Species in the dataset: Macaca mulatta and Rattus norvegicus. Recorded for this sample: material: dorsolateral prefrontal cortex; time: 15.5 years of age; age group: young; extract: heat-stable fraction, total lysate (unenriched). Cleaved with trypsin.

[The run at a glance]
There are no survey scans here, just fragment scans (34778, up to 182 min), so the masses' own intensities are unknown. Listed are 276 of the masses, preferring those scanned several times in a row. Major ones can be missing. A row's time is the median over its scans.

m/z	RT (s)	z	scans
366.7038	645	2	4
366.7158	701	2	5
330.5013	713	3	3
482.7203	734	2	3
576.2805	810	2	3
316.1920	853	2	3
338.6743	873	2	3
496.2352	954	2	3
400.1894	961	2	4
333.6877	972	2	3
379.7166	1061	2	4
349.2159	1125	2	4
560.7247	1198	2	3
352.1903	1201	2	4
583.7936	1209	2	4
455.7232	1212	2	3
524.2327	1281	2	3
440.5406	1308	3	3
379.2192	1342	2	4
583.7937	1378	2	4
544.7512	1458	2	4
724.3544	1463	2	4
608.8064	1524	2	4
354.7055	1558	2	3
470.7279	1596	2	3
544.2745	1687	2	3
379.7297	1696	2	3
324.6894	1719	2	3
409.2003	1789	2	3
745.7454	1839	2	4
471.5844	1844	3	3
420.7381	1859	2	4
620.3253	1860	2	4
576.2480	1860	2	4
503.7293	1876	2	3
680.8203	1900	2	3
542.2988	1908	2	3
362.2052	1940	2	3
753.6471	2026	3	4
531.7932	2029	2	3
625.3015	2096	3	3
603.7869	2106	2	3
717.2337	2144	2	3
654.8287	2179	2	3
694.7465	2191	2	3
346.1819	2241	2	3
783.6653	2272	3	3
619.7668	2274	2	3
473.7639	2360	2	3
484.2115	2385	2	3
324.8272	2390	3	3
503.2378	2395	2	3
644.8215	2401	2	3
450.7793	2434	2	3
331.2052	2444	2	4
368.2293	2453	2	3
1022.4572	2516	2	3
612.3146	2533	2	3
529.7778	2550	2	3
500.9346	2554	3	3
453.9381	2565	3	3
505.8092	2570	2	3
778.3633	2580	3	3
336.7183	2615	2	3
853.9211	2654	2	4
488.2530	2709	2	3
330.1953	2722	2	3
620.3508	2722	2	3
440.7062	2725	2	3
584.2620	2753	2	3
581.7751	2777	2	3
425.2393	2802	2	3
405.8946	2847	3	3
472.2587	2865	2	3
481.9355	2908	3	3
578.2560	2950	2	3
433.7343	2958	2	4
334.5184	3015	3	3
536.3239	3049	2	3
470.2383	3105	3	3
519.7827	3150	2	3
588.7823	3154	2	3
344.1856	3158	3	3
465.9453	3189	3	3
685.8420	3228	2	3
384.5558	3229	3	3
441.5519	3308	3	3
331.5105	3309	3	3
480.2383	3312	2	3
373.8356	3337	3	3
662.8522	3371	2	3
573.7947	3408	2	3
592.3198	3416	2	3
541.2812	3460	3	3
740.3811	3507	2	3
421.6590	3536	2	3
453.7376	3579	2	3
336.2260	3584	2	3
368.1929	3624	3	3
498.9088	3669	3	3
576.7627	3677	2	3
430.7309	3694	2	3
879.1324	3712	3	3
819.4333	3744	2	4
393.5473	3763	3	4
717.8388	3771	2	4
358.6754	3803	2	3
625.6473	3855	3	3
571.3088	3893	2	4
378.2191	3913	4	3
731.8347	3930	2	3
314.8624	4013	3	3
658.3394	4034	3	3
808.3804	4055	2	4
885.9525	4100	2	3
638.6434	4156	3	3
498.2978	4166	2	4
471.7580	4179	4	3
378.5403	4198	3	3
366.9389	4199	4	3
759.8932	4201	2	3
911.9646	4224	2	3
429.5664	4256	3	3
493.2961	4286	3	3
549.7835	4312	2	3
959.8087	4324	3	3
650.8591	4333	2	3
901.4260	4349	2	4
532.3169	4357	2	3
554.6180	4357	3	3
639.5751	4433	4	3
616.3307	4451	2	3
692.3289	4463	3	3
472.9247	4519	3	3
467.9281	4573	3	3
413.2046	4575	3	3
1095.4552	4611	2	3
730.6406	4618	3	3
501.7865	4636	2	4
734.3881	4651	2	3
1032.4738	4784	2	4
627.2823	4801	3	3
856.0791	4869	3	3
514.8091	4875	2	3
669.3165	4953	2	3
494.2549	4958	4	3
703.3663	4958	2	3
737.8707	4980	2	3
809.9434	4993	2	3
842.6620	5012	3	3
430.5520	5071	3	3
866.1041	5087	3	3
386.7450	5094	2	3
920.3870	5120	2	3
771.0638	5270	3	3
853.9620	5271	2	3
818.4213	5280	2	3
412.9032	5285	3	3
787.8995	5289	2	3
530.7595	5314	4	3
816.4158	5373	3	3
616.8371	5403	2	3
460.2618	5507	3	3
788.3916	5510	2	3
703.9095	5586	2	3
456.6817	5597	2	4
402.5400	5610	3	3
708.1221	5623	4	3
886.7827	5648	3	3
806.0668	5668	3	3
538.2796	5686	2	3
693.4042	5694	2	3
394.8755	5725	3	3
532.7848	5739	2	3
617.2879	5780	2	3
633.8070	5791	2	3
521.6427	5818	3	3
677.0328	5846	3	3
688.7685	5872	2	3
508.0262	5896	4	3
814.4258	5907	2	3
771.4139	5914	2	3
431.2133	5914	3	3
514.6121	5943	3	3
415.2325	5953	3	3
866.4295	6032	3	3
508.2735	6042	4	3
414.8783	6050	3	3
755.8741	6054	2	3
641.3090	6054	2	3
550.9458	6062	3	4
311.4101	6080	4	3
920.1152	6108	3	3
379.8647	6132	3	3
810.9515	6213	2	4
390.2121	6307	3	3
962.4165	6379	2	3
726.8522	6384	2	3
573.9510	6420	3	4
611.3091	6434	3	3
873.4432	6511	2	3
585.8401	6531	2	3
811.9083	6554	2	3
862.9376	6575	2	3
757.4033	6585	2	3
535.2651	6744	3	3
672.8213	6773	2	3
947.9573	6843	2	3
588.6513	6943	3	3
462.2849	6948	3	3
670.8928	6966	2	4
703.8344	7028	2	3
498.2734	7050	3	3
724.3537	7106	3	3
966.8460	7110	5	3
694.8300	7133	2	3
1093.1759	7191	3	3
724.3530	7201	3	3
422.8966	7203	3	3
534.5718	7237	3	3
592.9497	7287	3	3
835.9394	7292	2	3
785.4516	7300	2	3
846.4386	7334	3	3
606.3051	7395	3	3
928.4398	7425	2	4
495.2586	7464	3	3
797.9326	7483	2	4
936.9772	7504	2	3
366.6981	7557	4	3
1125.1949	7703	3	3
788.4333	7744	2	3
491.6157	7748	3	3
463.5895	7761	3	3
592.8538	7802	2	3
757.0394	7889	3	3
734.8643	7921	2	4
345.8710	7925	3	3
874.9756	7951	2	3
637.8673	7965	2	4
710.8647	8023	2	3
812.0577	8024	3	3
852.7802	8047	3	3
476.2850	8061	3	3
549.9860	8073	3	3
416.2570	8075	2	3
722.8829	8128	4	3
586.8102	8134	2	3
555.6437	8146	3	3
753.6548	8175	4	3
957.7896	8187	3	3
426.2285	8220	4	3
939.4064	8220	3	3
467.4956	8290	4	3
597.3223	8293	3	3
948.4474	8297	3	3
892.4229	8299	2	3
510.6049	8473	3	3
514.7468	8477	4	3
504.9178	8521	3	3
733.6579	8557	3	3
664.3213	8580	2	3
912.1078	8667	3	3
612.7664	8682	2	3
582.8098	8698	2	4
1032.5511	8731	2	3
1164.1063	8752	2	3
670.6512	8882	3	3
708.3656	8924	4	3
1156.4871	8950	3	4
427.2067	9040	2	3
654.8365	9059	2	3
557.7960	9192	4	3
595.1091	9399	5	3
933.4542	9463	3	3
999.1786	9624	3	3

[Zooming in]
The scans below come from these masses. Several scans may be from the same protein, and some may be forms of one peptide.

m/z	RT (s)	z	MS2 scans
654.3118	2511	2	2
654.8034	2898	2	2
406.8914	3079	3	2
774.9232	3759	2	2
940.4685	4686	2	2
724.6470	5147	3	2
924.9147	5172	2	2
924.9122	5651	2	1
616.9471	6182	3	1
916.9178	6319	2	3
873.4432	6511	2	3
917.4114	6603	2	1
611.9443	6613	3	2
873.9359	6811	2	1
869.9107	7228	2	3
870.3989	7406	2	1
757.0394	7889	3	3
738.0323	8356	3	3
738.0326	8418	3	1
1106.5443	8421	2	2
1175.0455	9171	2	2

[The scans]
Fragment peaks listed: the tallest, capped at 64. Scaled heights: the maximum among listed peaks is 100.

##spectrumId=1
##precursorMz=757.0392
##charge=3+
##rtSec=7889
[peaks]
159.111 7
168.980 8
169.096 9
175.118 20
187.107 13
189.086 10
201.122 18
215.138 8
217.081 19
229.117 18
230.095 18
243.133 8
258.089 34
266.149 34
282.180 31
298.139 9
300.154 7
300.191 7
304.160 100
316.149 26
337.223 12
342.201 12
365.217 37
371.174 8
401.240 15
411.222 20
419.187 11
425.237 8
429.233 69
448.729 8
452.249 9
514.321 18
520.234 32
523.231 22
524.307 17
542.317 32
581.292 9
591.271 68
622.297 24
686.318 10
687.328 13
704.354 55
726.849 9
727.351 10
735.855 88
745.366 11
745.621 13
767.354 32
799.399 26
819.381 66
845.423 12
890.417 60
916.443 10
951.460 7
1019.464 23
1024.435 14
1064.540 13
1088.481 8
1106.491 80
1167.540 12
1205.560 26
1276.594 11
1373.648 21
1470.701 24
Proposed peptide: LSVEIPC[+57.0215]PPAVSEADLATDER, probability 0.99
From: Microtubule-associated protein (EGK_04746, G7N8T0)
Ions assigned:
int(SV-CO): 159.11
int(PA): 169.10
y(1): 175.12
int(SV): 187.11
int(SE-CO): 189.09
b(2): 201.12
int(EI-CO): 215.14
int(SE): 217.08
int(VE): 229.12
int(PC[+57.0215]-CO): 230.10
int(EI): 243.13
int(PC[+57.0215]): 258.09
int(PPA): 266.15
b(3)-H2O: 282.18
int(SVE-H2O): 298.14
int(ADL): 300.15
b(3): 300.19
y(2): 304.16
int(SVE): 316.15
int(VEI): 342.20
int(PPAV): 365.22
int(IPC[+57.0215]): 371.17
a(4): 401.24
b(4)-H2O: 411.22
y(3): 419.19
b(4): 429.23
int(PPAVS): 452.25
a(5): 514.32
y(4): 520.23
int(PC[+57.0215]PPA): 523.23
b(5)-H2O: 524.31
b(5): 542.32
int(PPAVSE): 581.29
y(5): 591.27
int(PC[+57.0215]PPAV): 622.30
y(13)^2: 687.33
y(6): 704.35
y(14)-H2O^2: 726.85
y(14)-H2O^2+i: 727.35
y(14)^2: 735.86
b(7): 799.40
y(7): 819.38
y(8): 890.42
y(9): 1019.46
b(10): 1064.54
y(10)-H2O: 1088.48
y(10): 1106.49
y(11): 1205.56
y(12): 1276.59
y(13): 1373.65
y(14): 1470.70

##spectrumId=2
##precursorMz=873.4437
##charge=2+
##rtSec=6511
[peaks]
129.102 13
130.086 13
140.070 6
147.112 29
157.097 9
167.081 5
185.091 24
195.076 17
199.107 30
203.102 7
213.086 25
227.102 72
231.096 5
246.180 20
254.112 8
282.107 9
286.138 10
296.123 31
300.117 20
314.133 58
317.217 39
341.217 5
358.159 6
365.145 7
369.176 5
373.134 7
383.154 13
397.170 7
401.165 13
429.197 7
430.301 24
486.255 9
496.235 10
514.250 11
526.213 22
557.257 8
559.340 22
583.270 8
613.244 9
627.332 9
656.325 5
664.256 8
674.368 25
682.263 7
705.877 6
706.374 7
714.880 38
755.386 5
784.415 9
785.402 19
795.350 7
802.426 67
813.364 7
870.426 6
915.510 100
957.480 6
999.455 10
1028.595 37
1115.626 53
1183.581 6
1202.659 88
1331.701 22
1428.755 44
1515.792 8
Proposed peptide: ETSPESSLIQDEIAVK, probability 0.99
From: Microtubule-associated protein (EGK_04746, G7N8T0)
Ions assigned:
y(1)-H2O: 129.10
y(1)-NH3: 130.09
y(1): 147.11
int(SP-CO): 157.10
int(SP-H2O): 167.08
int(SP): 185.09
int(PE-CO): 199.11
a(2): 203.10
b(2)-H2O: 213.09
int(PE): 227.10
b(2): 231.10
y(2): 246.18
int(TSP): 286.14
int(SPE-H2O): 296.12
b(3)-H2O: 300.12
int(SPE): 314.13
y(3): 317.22
int(DEI): 358.16
int(QDE): 373.13
b(4)-H2O: 397.17
int(SPES): 401.17
int(DEIA): 429.20
y(4): 430.30
int(PESSL): 514.25
b(5)-H2O: 526.21
y(5): 559.34
b(6)-H2O: 613.24
int(PESSLI): 627.33
y(6): 674.37
y(13)-H2O^2: 705.88
y(13)-H2O^2+i: 706.37
y(13)^2: 714.88
y(7)-H2O: 784.42
y(7)-NH3: 785.40
y(7): 802.43
b(8)-H2O: 813.36
y(8): 915.51
y(9): 1028.60
y(10): 1115.63
y(11): 1202.66
y(12): 1331.70
y(13): 1428.76
y(14): 1515.79

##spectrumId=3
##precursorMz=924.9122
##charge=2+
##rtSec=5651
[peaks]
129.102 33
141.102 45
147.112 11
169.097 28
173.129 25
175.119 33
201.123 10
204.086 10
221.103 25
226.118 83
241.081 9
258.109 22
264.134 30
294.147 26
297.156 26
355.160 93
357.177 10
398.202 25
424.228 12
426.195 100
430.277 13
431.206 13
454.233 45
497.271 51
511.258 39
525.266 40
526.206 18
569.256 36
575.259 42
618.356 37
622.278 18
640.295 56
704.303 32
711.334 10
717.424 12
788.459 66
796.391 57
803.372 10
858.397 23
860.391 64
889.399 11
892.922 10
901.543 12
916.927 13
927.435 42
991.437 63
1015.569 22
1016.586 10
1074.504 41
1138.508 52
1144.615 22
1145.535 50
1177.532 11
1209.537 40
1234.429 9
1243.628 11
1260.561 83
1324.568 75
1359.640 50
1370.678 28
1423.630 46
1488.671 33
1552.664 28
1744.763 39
Proposed peptide: APQEVDAFMGVESGHM[+15.9949]K, probability 0.99
From: Microtubule-associated protein (EGK_04746, G7N8T0)
Ions assigned:
y(1)-H2O: 129.10
a(2): 141.10
y(1): 147.11
b(2): 169.10
int(PQ): 226.12
int(QE): 258.11
y(2): 294.15
b(3): 297.16
int(PQE): 355.16
int(QEV): 357.18
a(4): 398.20
y(4)-CH4SO: 424.23
b(4): 426.20
y(3): 431.21
a(5): 497.27
y(5)-CH4SO: 511.26
b(5): 525.27
int(PQEVD): 569.26
y(5): 575.26
b(6)-H2O: 622.28
b(6): 640.30
y(6): 704.30
b(7): 711.33
y(8)-CH4SO: 796.39
y(7): 803.37
b(8): 858.40
y(8): 860.39
y(16)^2: 889.40
y(9)-CH4SO: 927.44
y(9): 991.44
y(10)-CH4SO: 1074.50
y(10): 1138.51
b(11): 1145.54
y(11): 1209.54
y(12)-CH4SO: 1260.56
y(12): 1324.57
y(13)-CH4SO: 1359.64
y(13): 1423.63
y(14)-CH4SO: 1488.67
y(14): 1552.66

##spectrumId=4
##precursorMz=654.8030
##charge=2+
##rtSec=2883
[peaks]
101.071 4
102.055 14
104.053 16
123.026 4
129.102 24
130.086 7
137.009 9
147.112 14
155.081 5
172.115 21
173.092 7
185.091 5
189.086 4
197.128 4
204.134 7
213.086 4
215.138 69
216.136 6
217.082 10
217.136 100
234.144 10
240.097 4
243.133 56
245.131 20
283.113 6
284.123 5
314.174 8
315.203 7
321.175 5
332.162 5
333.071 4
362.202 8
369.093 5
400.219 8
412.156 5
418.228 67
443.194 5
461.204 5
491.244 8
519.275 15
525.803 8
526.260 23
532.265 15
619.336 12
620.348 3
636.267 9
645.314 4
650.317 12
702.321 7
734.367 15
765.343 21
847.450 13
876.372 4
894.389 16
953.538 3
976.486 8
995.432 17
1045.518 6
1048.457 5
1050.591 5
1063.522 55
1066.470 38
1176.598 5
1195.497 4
Proposed peptide: LEATQ[+0.9840]DMTPSSK, probability 0.99
From: Microtubule-associated protein (EGK_04746, G7N8T0)
Ions assigned:
imm E: 102.06
imm M: 104.05
y(1)-H2O: 129.10
y(1)-NH3: 130.09
y(1): 147.11
int(AT-H2O): 155.08
int(AT): 173.09
int(PS): 185.09
a(2): 215.14
y(2)-H2O: 216.14
y(2): 234.14
b(2): 243.13
b(3): 314.17
y(3): 321.18
y(4)-H2O: 400.22
y(4): 418.23
y(5): 519.28
y(6): 650.32
y(7): 765.34
y(8)-H2O: 876.37
y(8): 894.39
y(9): 995.43
y(10)-H2O: 1048.46
y(10): 1066.47

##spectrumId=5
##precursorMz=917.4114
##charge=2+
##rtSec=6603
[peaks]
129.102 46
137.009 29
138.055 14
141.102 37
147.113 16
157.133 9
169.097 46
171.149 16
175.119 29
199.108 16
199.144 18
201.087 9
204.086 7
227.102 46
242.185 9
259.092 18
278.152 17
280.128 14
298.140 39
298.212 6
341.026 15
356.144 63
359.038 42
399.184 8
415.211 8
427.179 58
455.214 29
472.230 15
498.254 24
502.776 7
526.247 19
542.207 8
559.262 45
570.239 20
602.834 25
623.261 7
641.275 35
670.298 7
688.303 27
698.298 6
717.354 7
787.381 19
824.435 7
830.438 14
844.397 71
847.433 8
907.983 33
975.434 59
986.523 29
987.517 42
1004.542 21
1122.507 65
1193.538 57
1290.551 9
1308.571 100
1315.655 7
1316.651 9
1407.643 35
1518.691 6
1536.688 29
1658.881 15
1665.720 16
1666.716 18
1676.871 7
Proposed peptide: APQ[+0.9840]EVDAFMGVESGHMK, probability 0.99
From: Microtubule-associated protein (EGK_04746, G7N8T0)
Ions assigned:
y(1)-H2O: 129.10
a(2): 141.10
y(1): 147.11
b(2): 169.10
int(PQ[+0.9840]-CO): 199.11
int(PQ[+0.9840]): 227.10
int(Q[+0.9840]E): 259.09
y(2): 278.15
b(3)-H2O: 280.13
b(3): 298.14
int(PQ[+0.9840]E): 356.14
a(4): 399.18
y(3): 415.21
b(4): 427.18
y(4)-NH3: 455.21
y(4): 472.23
a(5): 498.25
b(5): 526.25
y(5): 559.26
int(PQ[+0.9840]EVD): 570.24
b(6)-H2O: 623.26
b(6): 641.28
y(6)-H2O: 670.30
y(6): 688.30
y(7): 787.38
y(8): 844.40
y(9): 975.43
y(10): 1122.51
y(11): 1193.54
y(12)-H2O: 1290.55
y(12): 1308.57
y(13): 1407.64
y(14)-H2O: 1518.69
y(14): 1536.69
y(15): 1665.72
y(15)+i: 1666.72

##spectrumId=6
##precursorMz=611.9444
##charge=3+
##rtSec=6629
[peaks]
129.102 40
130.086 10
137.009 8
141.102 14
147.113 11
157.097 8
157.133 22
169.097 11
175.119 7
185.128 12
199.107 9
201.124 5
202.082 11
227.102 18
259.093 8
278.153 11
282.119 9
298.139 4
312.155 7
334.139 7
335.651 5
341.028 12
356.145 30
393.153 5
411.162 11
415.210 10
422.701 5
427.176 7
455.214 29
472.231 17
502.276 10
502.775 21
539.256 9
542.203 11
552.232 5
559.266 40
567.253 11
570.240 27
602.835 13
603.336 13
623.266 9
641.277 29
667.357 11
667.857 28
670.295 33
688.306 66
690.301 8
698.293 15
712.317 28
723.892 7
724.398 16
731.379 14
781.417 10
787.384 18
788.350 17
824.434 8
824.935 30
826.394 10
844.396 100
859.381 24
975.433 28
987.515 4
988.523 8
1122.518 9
Same neutral mass as scan 5, in a different charge state and at about the same time. The peaks in common include that scan's y(1), y(2), y(3), y(4), y(5), y(6), y(8) and y(9).
Proposed peptide: APQ[+0.9840]EVDAFMGVESGHMK, probability 0.98
From: Microtubule-associated protein (EGK_04746, G7N8T0)
Ions assigned:
y(1)-H2O: 129.10
y(1)-NH3: 130.09
a(2): 141.10
y(1): 147.11
int(GV): 157.10
b(2): 169.10
int(PQ[+0.9840]-CO): 199.11
int(PQ[+0.9840]): 227.10
int(Q[+0.9840]E): 259.09
y(2): 278.15
int(SGH): 282.12
b(3): 298.14
int(DAF): 334.14
y(6)-H2O^2: 335.65
int(PQ[+0.9840]E): 356.15
int(ESGH): 411.16
y(3): 415.21
y(8)^2: 422.70
int(PQ[+0.9840]EV): 455.21
y(4): 472.23
y(5): 559.27
int(PQ[+0.9840]EVD): 570.24
b(6)-H2O: 623.27
b(6): 641.28
y(6)-H2O: 670.30
y(6): 688.31
b(7): 712.32
y(8): 844.40
b(8): 859.38
y(9): 975.43

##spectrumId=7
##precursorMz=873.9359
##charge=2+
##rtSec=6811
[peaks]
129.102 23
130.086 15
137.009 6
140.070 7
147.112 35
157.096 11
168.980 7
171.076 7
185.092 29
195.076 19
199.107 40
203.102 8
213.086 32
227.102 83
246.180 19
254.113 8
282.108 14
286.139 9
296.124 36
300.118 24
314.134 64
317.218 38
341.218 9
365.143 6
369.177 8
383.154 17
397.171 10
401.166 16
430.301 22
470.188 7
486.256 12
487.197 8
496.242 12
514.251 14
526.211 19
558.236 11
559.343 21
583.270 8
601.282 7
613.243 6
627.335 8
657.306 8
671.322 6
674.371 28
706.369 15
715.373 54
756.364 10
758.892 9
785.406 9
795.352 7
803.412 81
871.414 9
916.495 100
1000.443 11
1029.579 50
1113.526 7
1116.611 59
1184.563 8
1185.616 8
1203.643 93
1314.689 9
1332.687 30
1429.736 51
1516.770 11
Relative to scan 2, this peptide measures about 0.98 Da heavier. Shared peaks include that scan's y(1), y(2), y(3), y(4), y(5) and y(6). Moved by the same mass: that scan's y(7) to 803.41, y(8) to 916.50, y(9) to 1029.58, y(10) to 1116.61, y(11) to 1203.64.
Proposed peptide: ETSPESSLIQ[+0.9840]DEIAVK, probability 0.99
From: Microtubule-associated protein (EGK_04746, G7N8T0)
Ions assigned:
y(1)-H2O: 129.10
y(1)-NH3: 130.09
y(1): 147.11
int(SP-CO): 157.10
int(SP): 185.09
int(PE-CO): 199.11
a(2): 203.10
b(2)-H2O: 213.09
int(PE): 227.10
y(2): 246.18
int(TSP): 286.14
int(SPE-H2O): 296.12
b(3)-H2O: 300.12
int(SPE): 314.13
y(3): 317.22
b(4)-H2O: 397.17
int(SPES): 401.17
y(4): 430.30
int(PESSL): 514.25
b(5)-H2O: 526.21
y(5): 559.34
b(6)-H2O: 613.24
int(PESSLI): 627.34
y(6): 674.37
y(13)-H2O^2: 706.37
y(13)^2: 715.37
y(14)^2: 758.89
y(7)-H2O: 785.41
y(7): 803.41
y(8): 916.50
y(9): 1029.58
y(10): 1116.61
y(11): 1203.64
y(12): 1332.69
y(13): 1429.74
y(14): 1516.77

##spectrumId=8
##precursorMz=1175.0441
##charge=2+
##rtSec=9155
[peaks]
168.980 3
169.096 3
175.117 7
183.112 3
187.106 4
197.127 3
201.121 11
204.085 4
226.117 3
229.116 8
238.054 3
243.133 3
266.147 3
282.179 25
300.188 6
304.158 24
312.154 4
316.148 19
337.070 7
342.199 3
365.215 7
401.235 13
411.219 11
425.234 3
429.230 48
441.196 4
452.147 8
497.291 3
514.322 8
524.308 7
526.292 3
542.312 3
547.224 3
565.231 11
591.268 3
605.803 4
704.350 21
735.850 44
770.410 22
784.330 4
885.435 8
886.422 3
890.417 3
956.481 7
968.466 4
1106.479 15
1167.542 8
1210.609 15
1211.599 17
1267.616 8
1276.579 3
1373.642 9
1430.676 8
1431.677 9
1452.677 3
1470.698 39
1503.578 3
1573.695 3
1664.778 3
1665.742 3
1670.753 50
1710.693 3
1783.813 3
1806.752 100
Against scan 1, this peptide measures about 79.98 Da heavier. Shared peaks include that scan's y(5), y(6), y(8), y(10), y(12), y(13), y(14) and y(14)^2.
Proposed peptide: LS[+79.9663]VEIPC[+57.0215]PPAVSEADLATDER, probability 0.65; alternatively LSVEIPC[+57.0215]PPAVS[+79.9663]EADLATDER, probability 0.25
The peaks do not settle the modification site.
From: Microtubule-associated protein (EGK_04746, G7N8T0)
Ions assigned (best match):
y(1): 175.12
b(2)-H3PO4: 183.11
int(PPA): 266.15
b(3)-H3PO4: 282.18
y(2): 304.16
int(VSE): 316.15
int(VEI): 342.20
int(PPAV): 365.22
b(4)-H3PO4: 411.22
b(5)-H3PO4: 524.31
y(5): 591.27
y(6): 704.35
y(14)^2: 735.85
y(8): 890.42
y(10): 1106.48
y(12): 1276.58
y(13): 1373.64
y(14)-H2O: 1452.68
y(14): 1470.70

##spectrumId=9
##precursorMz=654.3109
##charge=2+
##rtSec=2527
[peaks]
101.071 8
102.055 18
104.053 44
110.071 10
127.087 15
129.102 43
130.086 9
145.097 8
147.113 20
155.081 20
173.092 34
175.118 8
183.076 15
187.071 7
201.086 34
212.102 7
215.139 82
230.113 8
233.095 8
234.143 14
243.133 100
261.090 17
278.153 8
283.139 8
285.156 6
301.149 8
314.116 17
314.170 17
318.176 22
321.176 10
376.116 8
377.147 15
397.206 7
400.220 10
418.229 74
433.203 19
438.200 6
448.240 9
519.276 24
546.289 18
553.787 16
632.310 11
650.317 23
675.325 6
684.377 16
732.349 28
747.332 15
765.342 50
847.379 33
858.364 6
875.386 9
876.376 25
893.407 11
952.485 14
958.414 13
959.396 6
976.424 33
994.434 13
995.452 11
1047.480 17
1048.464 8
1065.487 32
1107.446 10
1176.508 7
Compared with scan 4, this peptide measures about 0.98 Da lighter. Recurring here: that scan's b(3), y(1), y(2), y(3), y(4), y(5), y(6) and y(7). Moved by the same mass: that scan's y(8) to 893.41, y(10) to 1065.49.
Proposed peptide: LEATQDMTPSSK, probability 0.99
From: Microtubule-associated protein (EGK_04746, G7N8T0)
Ions assigned:
imm Q: 101.07
imm E: 102.06
imm M: 104.05
y(1)-H2O: 129.10
y(1)-NH3: 130.09
int(AT-CO): 145.10
y(1): 147.11
int(AT-H2O): 155.08
int(AT): 173.09
int(EA-H2O): 183.08
int(EA): 201.09
int(TQ-H2O): 212.10
a(2): 215.14
int(TQ): 230.11
int(MT): 233.10
y(2): 234.14
b(2): 243.13
int(ATQ-H2O): 283.14
int(ATQ): 301.15
b(3): 314.17
y(3): 321.18
b(4)-H2O: 397.21
y(4)-H2O: 400.22
y(4): 418.23
y(8)-H2O^2: 438.20
y(5): 519.28
y(6)-H2O: 632.31
y(6): 650.32
y(7)-H2O: 747.33
y(7): 765.34
y(8)-H2O: 875.39
y(8)-NH3: 876.38
y(8): 893.41
y(10)-H2O: 1047.48
y(10)-NH3: 1048.46
y(10): 1065.49
y(11)-H2O: 1176.51

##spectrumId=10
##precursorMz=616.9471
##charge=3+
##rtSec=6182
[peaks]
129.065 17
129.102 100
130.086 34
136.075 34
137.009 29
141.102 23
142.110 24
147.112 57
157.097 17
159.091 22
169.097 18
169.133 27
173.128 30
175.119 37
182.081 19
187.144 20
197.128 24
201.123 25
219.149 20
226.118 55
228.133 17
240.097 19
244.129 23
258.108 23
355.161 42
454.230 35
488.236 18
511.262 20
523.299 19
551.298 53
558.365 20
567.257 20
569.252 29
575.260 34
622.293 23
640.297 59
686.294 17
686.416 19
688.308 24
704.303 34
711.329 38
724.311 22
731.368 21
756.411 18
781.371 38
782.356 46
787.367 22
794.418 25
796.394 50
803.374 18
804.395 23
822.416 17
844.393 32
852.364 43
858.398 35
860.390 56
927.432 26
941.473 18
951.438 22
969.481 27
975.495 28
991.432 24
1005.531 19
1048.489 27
The same neutral mass as scan 3, in a different charge state, but 9 min later. Recurring here: that scan's b(7), b(8), y(1), y(5), y(6), y(7), y(8) and y(9).
Proposed peptide: APQEVDAFMGVESGHM[+15.9949]K, probability 0.99
From: Microtubule-associated protein (EGK_04746, G7N8T0)
Ions assigned:
y(1)-H2O: 129.10
y(1)-NH3: 130.09
a(2): 141.10
y(1): 147.11
b(2): 169.10
int(PQE): 355.16
int(PQEV): 454.23
y(5)-CH4SO: 511.26
int(PQEVD): 569.25
y(5): 575.26
b(6): 640.30
y(6)-H2O: 686.29
y(6): 704.30
b(7): 711.33
y(8)-CH4SO: 796.39
y(7): 803.37
b(8): 858.40
y(8): 860.39
y(9)-CH4SO: 927.43
y(9): 991.43

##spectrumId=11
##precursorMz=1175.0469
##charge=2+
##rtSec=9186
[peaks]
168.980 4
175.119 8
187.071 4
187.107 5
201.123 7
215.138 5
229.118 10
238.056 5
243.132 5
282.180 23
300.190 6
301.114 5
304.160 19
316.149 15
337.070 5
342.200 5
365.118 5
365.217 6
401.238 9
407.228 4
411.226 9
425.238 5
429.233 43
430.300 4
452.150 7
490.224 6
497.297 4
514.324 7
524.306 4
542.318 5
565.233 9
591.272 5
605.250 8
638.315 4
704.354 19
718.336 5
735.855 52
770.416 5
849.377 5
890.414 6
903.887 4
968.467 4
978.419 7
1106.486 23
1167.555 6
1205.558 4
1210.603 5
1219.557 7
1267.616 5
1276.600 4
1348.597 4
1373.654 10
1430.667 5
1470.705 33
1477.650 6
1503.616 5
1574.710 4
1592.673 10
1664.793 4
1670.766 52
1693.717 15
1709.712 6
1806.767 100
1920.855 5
Relative to scan 1, this peptide measures about 79.98 Da heavier. The peaks in common include that scan's y(6), y(8), y(10), y(11), y(12), y(13), y(14) and y(14)^2.
Proposed peptide: LS[+79.9663]VEIPC[+57.0215]PPAVSEADLATDER, probability 0.90
From: Microtubule-associated protein (EGK_04746, G7N8T0)
Ions assigned:
y(1): 175.12
b(3)-H3PO4: 282.18
y(2): 304.16
int(VSE): 316.15
int(VEI): 342.20
int(PPAV): 365.22
b(4)-H3PO4: 411.23
b(5)-H3PO4: 524.31
y(5): 591.27
y(6): 704.35
y(14)^2: 735.86
y(8): 890.41
y(10): 1106.49
y(11): 1205.56
y(12): 1276.60
y(13): 1373.65
y(14): 1470.71

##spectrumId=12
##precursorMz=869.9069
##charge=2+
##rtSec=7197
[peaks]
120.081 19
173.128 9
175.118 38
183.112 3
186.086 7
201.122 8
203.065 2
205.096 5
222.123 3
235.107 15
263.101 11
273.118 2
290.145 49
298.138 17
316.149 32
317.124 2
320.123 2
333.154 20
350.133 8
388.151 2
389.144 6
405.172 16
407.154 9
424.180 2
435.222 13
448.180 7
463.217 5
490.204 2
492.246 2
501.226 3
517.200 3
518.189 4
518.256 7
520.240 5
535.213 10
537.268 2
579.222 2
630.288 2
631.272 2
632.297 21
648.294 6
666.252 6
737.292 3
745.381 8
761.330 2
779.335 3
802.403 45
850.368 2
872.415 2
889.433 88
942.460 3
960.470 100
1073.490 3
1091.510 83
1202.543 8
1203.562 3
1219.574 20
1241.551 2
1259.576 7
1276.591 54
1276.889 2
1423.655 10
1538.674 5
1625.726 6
Proposed peptide: ISDFGQMASGLNIDDR, probability 0.99
From: Microtubule-associated protein (EGK_04746, G7N8T0)
Ions assigned:
imm F: 120.08
a(2): 173.13
y(1): 175.12
b(2)-H2O: 183.11
int(GQ): 186.09
b(2): 201.12
int(SD): 203.07
int(FG): 205.10
int(DF-CO): 235.11
int(DF): 263.10
y(2)-NH3: 273.12
y(2): 290.15
b(3)-H2O: 298.14
b(3): 316.15
int(GQM): 317.12
int(DFG): 320.12
int(FGQ): 333.15
int(SDF): 350.13
y(3): 405.17
int(SDFG): 407.15
a(4): 435.22
int(DFGQ): 448.18
b(4): 463.22
a(5): 492.25
y(4)-NH3: 501.23
y(4): 518.26
b(5): 520.24
b(6)-H2O: 630.29
b(6)-NH3: 631.27
y(5): 632.30
b(6): 648.29
y(6): 745.38
b(7)-H2O: 761.33
b(7): 779.34
y(7): 802.40
b(8): 850.37
y(8)-NH3: 872.42
y(8): 889.43
y(9)-H2O: 942.46
y(9): 960.47
y(10): 1091.51
y(11)-NH3: 1202.54
y(11): 1219.57
y(12): 1276.59
y(13): 1423.66
y(14): 1538.67
y(15): 1625.73

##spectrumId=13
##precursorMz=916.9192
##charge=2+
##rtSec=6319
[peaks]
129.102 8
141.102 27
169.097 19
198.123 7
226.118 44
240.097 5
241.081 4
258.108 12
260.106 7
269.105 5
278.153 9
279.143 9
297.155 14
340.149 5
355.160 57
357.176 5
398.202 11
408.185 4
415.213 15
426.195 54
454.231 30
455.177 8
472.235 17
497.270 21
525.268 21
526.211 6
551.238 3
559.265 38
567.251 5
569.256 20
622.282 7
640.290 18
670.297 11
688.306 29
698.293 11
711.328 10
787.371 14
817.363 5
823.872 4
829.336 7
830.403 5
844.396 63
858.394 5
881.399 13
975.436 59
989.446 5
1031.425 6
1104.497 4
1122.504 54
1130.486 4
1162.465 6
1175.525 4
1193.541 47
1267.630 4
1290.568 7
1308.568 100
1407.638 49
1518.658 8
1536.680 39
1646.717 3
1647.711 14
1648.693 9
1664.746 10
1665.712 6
Against scan 5, the neutral mass is about 0.98 Da lighter. Shared peaks include that scan's y(7), y(8), y(9), y(10), y(11), y(12), y(13) and y(14). Shifted by that mass: that scan's b(3) to 297.16, b(4) to 426.20, b(5) to 525.27, b(6) to 640.29, y(15) to 1664.75.
Proposed peptide: APQEVDAFMGVESGHMK, probability 0.99
From: Microtubule-associated protein (EGK_04746, G7N8T0)
Ions assigned:
y(1)-H2O: 129.10
a(2): 141.10
b(2): 169.10
int(PQ-CO): 198.12
int(PQ): 226.12
int(QE-H2O): 240.10
int(QE): 258.11
int(HM): 269.11
y(2): 278.15
b(3)-H2O: 279.14
b(3): 297.16
int(PQE): 355.16
int(QEV): 357.18
a(4): 398.20
b(4)-H2O: 408.19
y(3): 415.21
b(4): 426.20
int(PQEV): 454.23
y(4): 472.24
a(5): 497.27
b(5): 525.27
y(5): 559.27
int(PQEVD): 569.26
b(6)-H2O: 622.28
b(6): 640.29
y(6)-H2O: 670.30
y(6): 688.31
b(7): 711.33
y(7): 787.37
y(15)-H2O^2: 823.87
a(8): 830.40
y(8): 844.40
b(8): 858.39
y(16)^2: 881.40
y(9): 975.44
b(9): 989.45
y(10)-H2O: 1104.50
y(10): 1122.50
y(11)-H2O: 1175.53
y(11): 1193.54
y(12)-H2O: 1290.57
y(12): 1308.57
y(13): 1407.64
y(14)-H2O: 1518.66
y(14): 1536.68
y(15)-H2O: 1646.72
y(15)-NH3: 1647.71
y(15): 1664.75

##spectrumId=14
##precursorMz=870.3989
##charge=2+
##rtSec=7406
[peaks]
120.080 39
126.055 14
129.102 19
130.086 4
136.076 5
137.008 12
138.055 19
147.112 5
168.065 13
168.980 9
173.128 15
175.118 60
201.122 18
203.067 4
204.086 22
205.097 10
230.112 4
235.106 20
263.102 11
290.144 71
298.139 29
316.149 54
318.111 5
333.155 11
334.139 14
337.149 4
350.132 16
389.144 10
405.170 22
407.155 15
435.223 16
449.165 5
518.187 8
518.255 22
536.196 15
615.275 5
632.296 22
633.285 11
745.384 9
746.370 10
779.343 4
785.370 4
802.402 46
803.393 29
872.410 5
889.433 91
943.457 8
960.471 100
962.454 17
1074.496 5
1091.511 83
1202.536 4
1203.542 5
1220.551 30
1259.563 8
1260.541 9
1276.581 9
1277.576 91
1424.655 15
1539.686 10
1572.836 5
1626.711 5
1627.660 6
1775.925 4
Relative to scan 12, the neutral mass is about 0.98 Da heavier. Recurring here: scan 12's y(3), y(4), y(5), y(6), y(7), y(8), y(9) and y(10). Moved by the same mass: that scan's y(11) to 1220.55, y(12) to 1277.58, y(13) to 1424.66, y(15) to 1626.71.
Proposed peptide: ISDFGQ[+0.9840]MASGLNIDDR, probability 0.99
From: Microtubule-associated protein (EGK_04746, G7N8T0)
Ions assigned:
imm F: 120.08
a(2): 173.13
y(1): 175.12
b(2): 201.12
int(SD): 203.07
int(FG): 205.10
int(DF-CO): 235.11
int(DF): 263.10
y(2): 290.14
b(3)-H2O: 298.14
b(3): 316.15
int(GQ[+0.9840]M): 318.11
int(FGQ[+0.9840]): 334.14
int(SDF): 350.13
y(3): 405.17
int(SDFG): 407.16
int(DFGQ[+0.9840]): 449.17
y(4): 518.26
y(5)-NH3: 615.28
y(5): 632.30
y(6): 745.38
y(7)-NH3: 785.37
y(7): 802.40
y(8)-NH3: 872.41
y(8): 889.43
y(9): 960.47
y(10): 1091.51
y(11)-H2O: 1202.54
y(11)-H2O+i: 1203.54
y(11): 1220.55
y(12)-H2O: 1259.56
y(12)-NH3: 1260.54
y(12): 1277.58
y(13): 1424.66
y(15): 1626.71

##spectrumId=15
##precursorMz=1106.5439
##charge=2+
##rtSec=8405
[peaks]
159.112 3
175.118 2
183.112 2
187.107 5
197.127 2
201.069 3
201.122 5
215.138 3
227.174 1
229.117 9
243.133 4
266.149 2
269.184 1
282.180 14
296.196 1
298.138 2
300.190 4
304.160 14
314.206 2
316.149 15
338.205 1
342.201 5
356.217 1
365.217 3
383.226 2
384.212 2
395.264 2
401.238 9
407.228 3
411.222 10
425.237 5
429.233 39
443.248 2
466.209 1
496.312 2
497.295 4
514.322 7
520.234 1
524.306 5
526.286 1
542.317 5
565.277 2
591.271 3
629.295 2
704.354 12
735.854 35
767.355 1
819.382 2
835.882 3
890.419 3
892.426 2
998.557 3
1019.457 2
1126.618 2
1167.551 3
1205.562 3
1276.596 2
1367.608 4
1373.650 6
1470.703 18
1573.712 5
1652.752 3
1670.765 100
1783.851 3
Compared with scan 1, this peptide measures about 57.02 Da lighter. The peaks in common include that scan's y(7), y(8), y(9), y(11), y(12), y(13), y(14) and y(14)^2.
Proposed peptide: LSVEIPCPPAVSEADLATDER, probability 0.99
From: Microtubule-associated protein (EGK_04746, G7N8T0)
Ions assigned:
int(SV-CO): 159.11
y(1): 175.12
b(2)-H2O: 183.11
int(SV): 187.11
int(PC): 201.07
b(2): 201.12
int(EI-CO): 215.14
int(VE): 229.12
int(EI): 243.13
int(PPA): 266.15
b(3)-H2O: 282.18
int(SVE-H2O): 298.14
b(3): 300.19
y(2): 304.16
int(SVE): 316.15
int(VEI): 342.20
int(PPAV): 365.22
a(4): 401.24
b(4)-H2O: 411.22
b(4): 429.23
int(PCPPA): 466.21
a(5): 514.32
y(4): 520.23
b(5)-H2O: 524.31
b(5): 542.32
int(PCPPAV): 565.28
y(5): 591.27
y(6): 704.35
y(14)^2: 735.85
y(7): 819.38
y(16)^2: 835.88
y(8): 890.42
y(17)^2: 892.43
y(9): 1019.46
y(11): 1205.56
y(12): 1276.60
y(13): 1373.65
y(14): 1470.70
y(15): 1573.71
y(16)-H2O: 1652.75
y(16): 1670.77
y(17): 1783.85

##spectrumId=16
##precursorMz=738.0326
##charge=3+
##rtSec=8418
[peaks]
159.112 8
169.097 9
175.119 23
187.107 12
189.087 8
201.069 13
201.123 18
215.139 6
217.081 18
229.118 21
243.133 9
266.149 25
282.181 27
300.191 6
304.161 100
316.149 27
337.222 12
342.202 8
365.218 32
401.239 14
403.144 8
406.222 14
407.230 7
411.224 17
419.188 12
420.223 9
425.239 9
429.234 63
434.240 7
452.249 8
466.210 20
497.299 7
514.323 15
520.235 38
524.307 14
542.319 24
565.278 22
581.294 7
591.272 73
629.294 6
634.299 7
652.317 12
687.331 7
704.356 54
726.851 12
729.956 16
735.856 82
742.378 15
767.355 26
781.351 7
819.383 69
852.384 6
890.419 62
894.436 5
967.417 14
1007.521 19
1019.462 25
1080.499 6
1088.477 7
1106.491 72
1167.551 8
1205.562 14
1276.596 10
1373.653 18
Same neutral mass as scan 15, at another charge and at about the same time. Recurring here: that scan's y(6), y(7), y(8), y(9), y(11), y(12), y(13) and y(14)^2.
Proposed peptide: LSVEIPCPPAVSEADLATDER, probability 0.99
From: Microtubule-associated protein (EGK_04746, G7N8T0)
Ions assigned:
int(SV-CO): 159.11
int(PA): 169.10
y(1): 175.12
int(SV): 187.11
int(SE-CO): 189.09
int(PC): 201.07
b(2): 201.12
int(EI-CO): 215.14
int(SE): 217.08
int(VE): 229.12
int(EI): 243.13
int(PPA): 266.15
b(3)-H2O: 282.18
b(3): 300.19
y(2): 304.16
int(SVE): 316.15
int(VEI): 342.20
int(PPAV): 365.22
a(4): 401.24
int(SEAD): 403.14
b(4)-H2O: 411.22
y(3): 419.19
b(4): 429.23
int(PPAVS): 452.25
int(PCPPA): 466.21
a(5): 514.32
y(4): 520.24
b(5)-H2O: 524.31
b(5): 542.32
int(PCPPAV): 565.28
int(PPAVSE): 581.29
y(5): 591.27
y(13)^2: 687.33
y(6): 704.36
y(14)-H2O^2: 726.85
y(14)^2: 735.86
b(7): 742.38
y(7): 819.38
y(8): 890.42
b(10): 1007.52
y(9): 1019.46
y(10)-H2O: 1088.48
y(10): 1106.49
y(11): 1205.56
y(12): 1276.60
y(13): 1373.65

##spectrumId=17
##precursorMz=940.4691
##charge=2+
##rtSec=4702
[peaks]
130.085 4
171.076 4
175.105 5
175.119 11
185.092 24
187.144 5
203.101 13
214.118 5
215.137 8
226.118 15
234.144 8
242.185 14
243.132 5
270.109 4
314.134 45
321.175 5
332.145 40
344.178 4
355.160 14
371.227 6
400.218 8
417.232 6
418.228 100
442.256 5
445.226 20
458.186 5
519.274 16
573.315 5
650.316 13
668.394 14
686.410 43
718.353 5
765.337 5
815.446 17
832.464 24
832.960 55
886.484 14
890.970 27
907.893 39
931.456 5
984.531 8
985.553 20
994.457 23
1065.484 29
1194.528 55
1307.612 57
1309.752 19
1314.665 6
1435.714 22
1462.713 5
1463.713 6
Relative to scan 9, the neutral mass is about 572.32 Da heavier. The peaks in common include that scan's y(2), y(3), y(4), y(5), y(6), y(7) and y(10). Moved by the same mass: that scan's b(2) to 815.45 (b(7) here), b(3) to 886.48 (b(8) here).
Proposed peptide: TTELKLEATQDMTPSSK, probability 0.99
From: Microtubule-associated protein (EGK_04746, G7N8T0)
Ions assigned:
y(1)-NH3: 130.09
a(2): 175.11
b(2)-H2O: 185.09
b(2): 203.10
int(EL-CO): 215.14
y(2): 234.14
int(LK): 242.19
int(EL): 243.13
b(3)-H2O: 314.13
y(3): 321.18
b(3): 332.15
int(TEL): 344.18
int(ELK): 371.23
y(4)-H2O: 400.22
a(4): 417.23
y(4): 418.23
b(4): 445.23
y(5): 519.27
b(5): 573.32
y(6): 650.32
b(6)-H2O: 668.39
b(6): 686.41
y(13)^2: 718.35
y(7): 765.34
b(7): 815.45
b(8): 886.48
precursor-H2O^2: 931.46
y(9): 994.46
y(10): 1065.48
y(11): 1194.53
y(12): 1307.61
y(13): 1435.71
b(13): 1462.71
b(13)+i: 1463.71

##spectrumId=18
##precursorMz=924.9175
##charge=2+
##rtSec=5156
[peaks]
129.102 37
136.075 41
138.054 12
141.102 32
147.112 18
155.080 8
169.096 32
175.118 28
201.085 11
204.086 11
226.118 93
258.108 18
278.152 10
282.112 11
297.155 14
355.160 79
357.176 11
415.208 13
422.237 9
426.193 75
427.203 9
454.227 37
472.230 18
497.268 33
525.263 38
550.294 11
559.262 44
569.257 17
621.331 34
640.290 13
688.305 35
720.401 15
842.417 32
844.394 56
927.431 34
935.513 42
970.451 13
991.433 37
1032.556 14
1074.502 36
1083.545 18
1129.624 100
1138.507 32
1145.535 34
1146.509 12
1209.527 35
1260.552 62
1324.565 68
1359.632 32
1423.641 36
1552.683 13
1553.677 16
Same neutral mass as scan 10, at another charge, but 17 min earlier. A modification may sit on another residue here, which would move the fragments between the two sites. Shared peaks include that scan's b(2), b(6), y(1) and y(9).
Proposed peptide: APQEVDAFM[+15.9949]GVESGHMK, probability 0.99
From: Microtubule-associated protein (EGK_04746, G7N8T0)
Ions assigned:
y(1)-H2O: 129.10
a(2): 141.10
y(1): 147.11
b(2): 169.10
int(PQ): 226.12
int(QE): 258.11
y(2): 278.15
b(3): 297.16
int(PQE): 355.16
int(QEV): 357.18
y(3): 415.21
b(4): 426.19
int(PQEV): 454.23
y(4): 472.23
a(5): 497.27
b(5): 525.26
y(5): 559.26
int(PQEVD): 569.26
b(6): 640.29
y(6): 688.31
y(8): 844.39
y(9)-CH4SO: 927.43
y(9): 991.43
y(10)-CH4SO: 1074.50
y(10): 1138.51
y(11)-CH4SO: 1145.54
y(11): 1209.53
y(12): 1324.57
y(13)-CH4SO: 1359.63
y(13): 1423.64
y(14): 1552.68
b(15)-H2O: 1553.68

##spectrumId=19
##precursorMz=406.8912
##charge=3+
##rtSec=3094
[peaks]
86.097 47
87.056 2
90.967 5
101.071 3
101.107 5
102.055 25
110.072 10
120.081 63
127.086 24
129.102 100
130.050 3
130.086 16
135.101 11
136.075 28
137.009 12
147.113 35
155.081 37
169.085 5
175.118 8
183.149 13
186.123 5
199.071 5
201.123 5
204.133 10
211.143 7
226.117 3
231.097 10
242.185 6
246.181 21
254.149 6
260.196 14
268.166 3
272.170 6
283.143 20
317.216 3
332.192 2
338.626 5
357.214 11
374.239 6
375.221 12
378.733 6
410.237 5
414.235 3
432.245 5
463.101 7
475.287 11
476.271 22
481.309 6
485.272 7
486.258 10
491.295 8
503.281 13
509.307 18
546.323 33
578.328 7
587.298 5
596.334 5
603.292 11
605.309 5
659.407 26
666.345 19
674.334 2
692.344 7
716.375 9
Proposed peptide: EGIKVSETEVK, probability 0.99
From: Microtubule-associated protein (EGK_04746, G7N8T0)
Ions assigned:
imm L/I: 86.10
imm K: 101.11
a(1): 102.06
y(1)-H2O: 129.10
y(1)-NH3: 130.09
y(1): 147.11
y(2): 246.18
y(3)-H2O: 357.21
y(3): 375.22
b(4)-H2O: 410.24
y(4): 476.27
b(5)-H2O: 509.31
y(5)-H2O: 587.30
b(6)-H2O: 596.33
y(5): 605.31
y(6)-H2O: 674.33
y(6): 692.34

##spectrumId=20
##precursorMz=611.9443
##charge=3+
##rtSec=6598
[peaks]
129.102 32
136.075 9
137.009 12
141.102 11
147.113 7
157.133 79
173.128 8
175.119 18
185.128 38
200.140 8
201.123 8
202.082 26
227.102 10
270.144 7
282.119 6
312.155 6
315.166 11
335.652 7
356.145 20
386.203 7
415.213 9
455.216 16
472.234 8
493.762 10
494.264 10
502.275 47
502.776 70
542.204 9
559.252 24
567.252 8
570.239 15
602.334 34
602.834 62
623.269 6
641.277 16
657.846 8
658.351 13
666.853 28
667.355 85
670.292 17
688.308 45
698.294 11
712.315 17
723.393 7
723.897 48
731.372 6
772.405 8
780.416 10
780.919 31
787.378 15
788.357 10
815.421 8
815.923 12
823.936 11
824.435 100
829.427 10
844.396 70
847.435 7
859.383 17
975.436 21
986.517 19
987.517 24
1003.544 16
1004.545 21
The same precursor as scan 6. Shared peaks include that scan's b(7), b(8), y(1), y(3), y(4), y(6), y(8) and y(9).
Proposed peptide: APQ[+0.9840]EVDAFMGVESGHMK, probability 0.85; alternatively anything else, probability 0.15
From: Microtubule-associated protein (EGK_04746, G7N8T0)
Ions assigned:
y(1)-H2O: 129.10
a(2): 141.10
y(1): 147.11
a(3): 270.14
int(SGH): 282.12
y(6)-H2O^2: 335.65
int(PQ[+0.9840]E): 356.15
y(3): 415.21
int(PQ[+0.9840]EV): 455.22
y(4): 472.23
int(PQ[+0.9840]EVD): 570.24
b(6)-H2O: 623.27
b(6): 641.28
y(6)-H2O: 670.29
y(6): 688.31
b(7): 712.32
y(7): 787.38
y(8): 844.40
b(8): 859.38
y(9): 975.44

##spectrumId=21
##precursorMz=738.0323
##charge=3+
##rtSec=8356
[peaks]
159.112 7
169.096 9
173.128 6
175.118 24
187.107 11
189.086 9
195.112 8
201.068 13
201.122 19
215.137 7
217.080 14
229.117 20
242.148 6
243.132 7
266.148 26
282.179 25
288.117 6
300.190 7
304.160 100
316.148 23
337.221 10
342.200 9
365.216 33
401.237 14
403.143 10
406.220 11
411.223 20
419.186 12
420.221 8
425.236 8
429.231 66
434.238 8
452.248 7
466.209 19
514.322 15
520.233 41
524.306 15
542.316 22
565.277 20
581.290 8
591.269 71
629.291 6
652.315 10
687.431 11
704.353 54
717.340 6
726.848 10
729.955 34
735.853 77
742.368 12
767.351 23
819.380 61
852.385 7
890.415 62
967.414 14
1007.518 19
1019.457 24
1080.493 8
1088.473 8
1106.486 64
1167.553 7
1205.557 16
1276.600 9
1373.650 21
Same precursor as scan 16. Recurring here: scan 16's y(7), y(8), y(9), y(10), y(11), y(12), y(13) and y(14)^2.
Proposed peptide: LSVEIPCPPAVSEADLATDER, probability 0.99
From: Microtubule-associated protein (EGK_04746, G7N8T0)
Ions assigned:
int(SV-CO): 159.11
int(PA): 169.10
a(2): 173.13
y(1): 175.12
int(SV): 187.11
int(SE-CO): 189.09
int(PP): 195.11
int(PC): 201.07
b(2): 201.12
int(EI-CO): 215.14
int(SE): 217.08
int(VE): 229.12
int(EI): 243.13
int(PPA): 266.15
b(3)-H2O: 282.18
int(SEA): 288.12
b(3): 300.19
y(2): 304.16
int(SVE): 316.15
int(VEI): 342.20
int(PPAV): 365.22
a(4): 401.24
int(SEAD): 403.14
b(4)-H2O: 411.22
y(3): 419.19
b(4): 429.23
int(PPAVS): 452.25
int(PCPPA): 466.21
a(5): 514.32
y(4): 520.23
b(5)-H2O: 524.31
b(5): 542.32
int(PCPPAV): 565.28
int(PPAVSE): 581.29
y(5): 591.27
y(6): 704.35
y(14)-H2O^2: 726.85
y(14)^2: 735.85
y(7): 819.38
y(8): 890.42
b(10): 1007.52
y(9): 1019.46
y(10)-H2O: 1088.47
y(10): 1106.49
y(11): 1205.56
y(12): 1276.60
y(13): 1373.65

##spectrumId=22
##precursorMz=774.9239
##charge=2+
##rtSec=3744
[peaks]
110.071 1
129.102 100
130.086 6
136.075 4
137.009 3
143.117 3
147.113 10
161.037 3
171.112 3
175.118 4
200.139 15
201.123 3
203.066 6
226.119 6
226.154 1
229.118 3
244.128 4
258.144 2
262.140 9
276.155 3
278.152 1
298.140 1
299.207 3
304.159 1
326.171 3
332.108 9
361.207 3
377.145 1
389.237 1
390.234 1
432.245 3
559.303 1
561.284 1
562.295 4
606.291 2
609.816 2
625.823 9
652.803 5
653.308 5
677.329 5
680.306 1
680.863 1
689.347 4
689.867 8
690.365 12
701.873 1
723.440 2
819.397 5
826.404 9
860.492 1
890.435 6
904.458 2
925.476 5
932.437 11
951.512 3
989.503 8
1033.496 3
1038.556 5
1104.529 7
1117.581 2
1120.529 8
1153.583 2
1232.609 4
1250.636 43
Proposed peptide: VAKPDLVHQEAVDK, probability 0.99
From: Microtubule-associated protein (EGK_04746, G7N8T0)
Ions assigned:
imm H: 110.07
y(1)-H2O: 129.10
y(1)-NH3: 130.09
a(2): 143.12
y(1): 147.11
b(2): 171.11
y(2)-H2O: 244.13
y(2): 262.14
b(3): 299.21
int(PDL): 326.17
y(3): 361.21
y(4): 432.25
b(10)^2: 559.30
y(5): 561.28
int(PDLVH): 562.30
y(11)^2: 625.82
y(12)-H2O^2: 680.86
y(6): 689.35
y(12)^2: 689.87
y(12)^2+i: 690.37
b(13)^2: 701.87
b(7): 723.44
y(7): 826.40
b(8): 860.49
y(8): 925.48
y(9): 1038.56
y(10): 1153.58
y(11): 1250.64

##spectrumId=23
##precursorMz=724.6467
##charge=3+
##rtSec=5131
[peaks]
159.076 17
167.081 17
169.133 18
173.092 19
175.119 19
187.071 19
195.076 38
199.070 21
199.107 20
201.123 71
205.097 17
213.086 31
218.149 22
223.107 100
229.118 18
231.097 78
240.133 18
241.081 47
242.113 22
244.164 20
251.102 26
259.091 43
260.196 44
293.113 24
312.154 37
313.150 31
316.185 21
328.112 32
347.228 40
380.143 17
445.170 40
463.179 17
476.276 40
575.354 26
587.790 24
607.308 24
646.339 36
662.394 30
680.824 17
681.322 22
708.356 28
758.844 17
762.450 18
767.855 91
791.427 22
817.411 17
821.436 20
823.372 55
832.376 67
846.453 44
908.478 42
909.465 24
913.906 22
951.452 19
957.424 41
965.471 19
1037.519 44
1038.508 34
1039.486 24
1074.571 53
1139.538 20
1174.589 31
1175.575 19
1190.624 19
Proposed peptide: EESYESSGEHESLTMESLK, probability 0.99
From: Microtubule-associated protein (EGK_04746, G7N8T0)
Ions assigned:
int(GE-CO): 159.08
int(GE): 187.07
int(SL): 201.12
int(SY-CO): 223.11
a(2): 231.10
b(2)-H2O: 241.08
int(SY): 251.10
b(2): 259.09
y(2): 260.20
int(YE): 293.11
b(3)-H2O: 328.11
y(3): 347.23
int(ESY): 380.14
y(4): 476.28
y(10)^2: 587.79
y(5): 607.31
y(12)^2: 680.82
y(12)^2+i: 681.32
y(6): 708.36
y(14)-H2O^2: 758.84
y(14)^2: 767.86
y(7): 821.44
y(15)-H2O^2: 823.37
y(15)^2: 832.38
y(8): 908.48
y(16)^2: 913.91
y(17)^2: 957.42
y(9): 1037.52
y(10): 1174.59

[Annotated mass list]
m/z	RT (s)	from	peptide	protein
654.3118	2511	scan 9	LEATQDMTPSSK	Microtubule-associated protein (G7N8T0)
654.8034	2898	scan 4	LEATQ[+0.9840]DMTPSSK	Microtubule-associated protein (G7N8T0)
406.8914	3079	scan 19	EGIKVSETEVK	Microtubule-associated protein (G7N8T0)
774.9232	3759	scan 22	VAKPDLVHQEAVDK	Microtubule-associated protein (G7N8T0)
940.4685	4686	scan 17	TTELKLEATQDMTPSSK	Microtubule-associated protein (G7N8T0)
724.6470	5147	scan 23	EESYESSGEHESLTMESLK	Microtubule-associated protein (G7N8T0)
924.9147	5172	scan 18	APQEVDAFM[+15.9949]GVESGHMK	Microtubule-associated protein (G7N8T0)
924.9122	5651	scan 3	APQEVDAFMGVESGHM[+15.9949]K	Microtubule-associated protein (G7N8T0)
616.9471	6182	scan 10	APQEVDAFMGVESGHM[+15.9949]K	Microtubule-associated protein (G7N8T0)
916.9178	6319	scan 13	APQEVDAFMGVESGHMK	Microtubule-associated protein (G7N8T0)
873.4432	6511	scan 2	ETSPESSLIQDEIAVK	Microtubule-associated protein (G7N8T0)
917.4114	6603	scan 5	APQ[+0.9840]EVDAFMGVESGHMK	Microtubule-associated protein (G7N8T0)
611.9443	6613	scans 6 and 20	APQ[+0.9840]EVDAFMGVESGHMK	Microtubule-associated protein (G7N8T0)
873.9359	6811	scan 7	ETSPESSLIQ[+0.9840]DEIAVK	Microtubule-associated protein (G7N8T0)
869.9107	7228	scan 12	ISDFGQMASGLNIDDR	Microtubule-associated protein (G7N8T0)
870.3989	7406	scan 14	ISDFGQ[+0.9840]MASGLNIDDR	Microtubule-associated protein (G7N8T0)
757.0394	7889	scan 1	LSVEIPC[+57.0215]PPAVSEADLATDER	Microtubule-associated protein (G7N8T0)
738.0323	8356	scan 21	LSVEIPCPPAVSEADLATDER	Microtubule-associated protein (G7N8T0)
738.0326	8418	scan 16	LSVEIPCPPAVSEADLATDER	Microtubule-associated protein (G7N8T0)
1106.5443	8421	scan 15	LSVEIPCPPAVSEADLATDER	Microtubule-associated protein (G7N8T0)
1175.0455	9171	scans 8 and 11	LS[+79.9663]VEIPC[+57.0215]PPAVSEADLATDER	Microtubule-associated protein (G7N8T0)

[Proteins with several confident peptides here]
- Scans 1, 2, 3, 4, 5, 6, 7, 8, 9, 10, 11, 12, 13, 14, 15, 16, 17, 18, 19, 20, 21, 22 and 23: 9 peptides of Microtubule-associated protein (EGK_04746, G7N8T0). These scans cover residues 1050-1065, 1067-1111, 1114-1146 and 1153-1189 of its 1827 residues.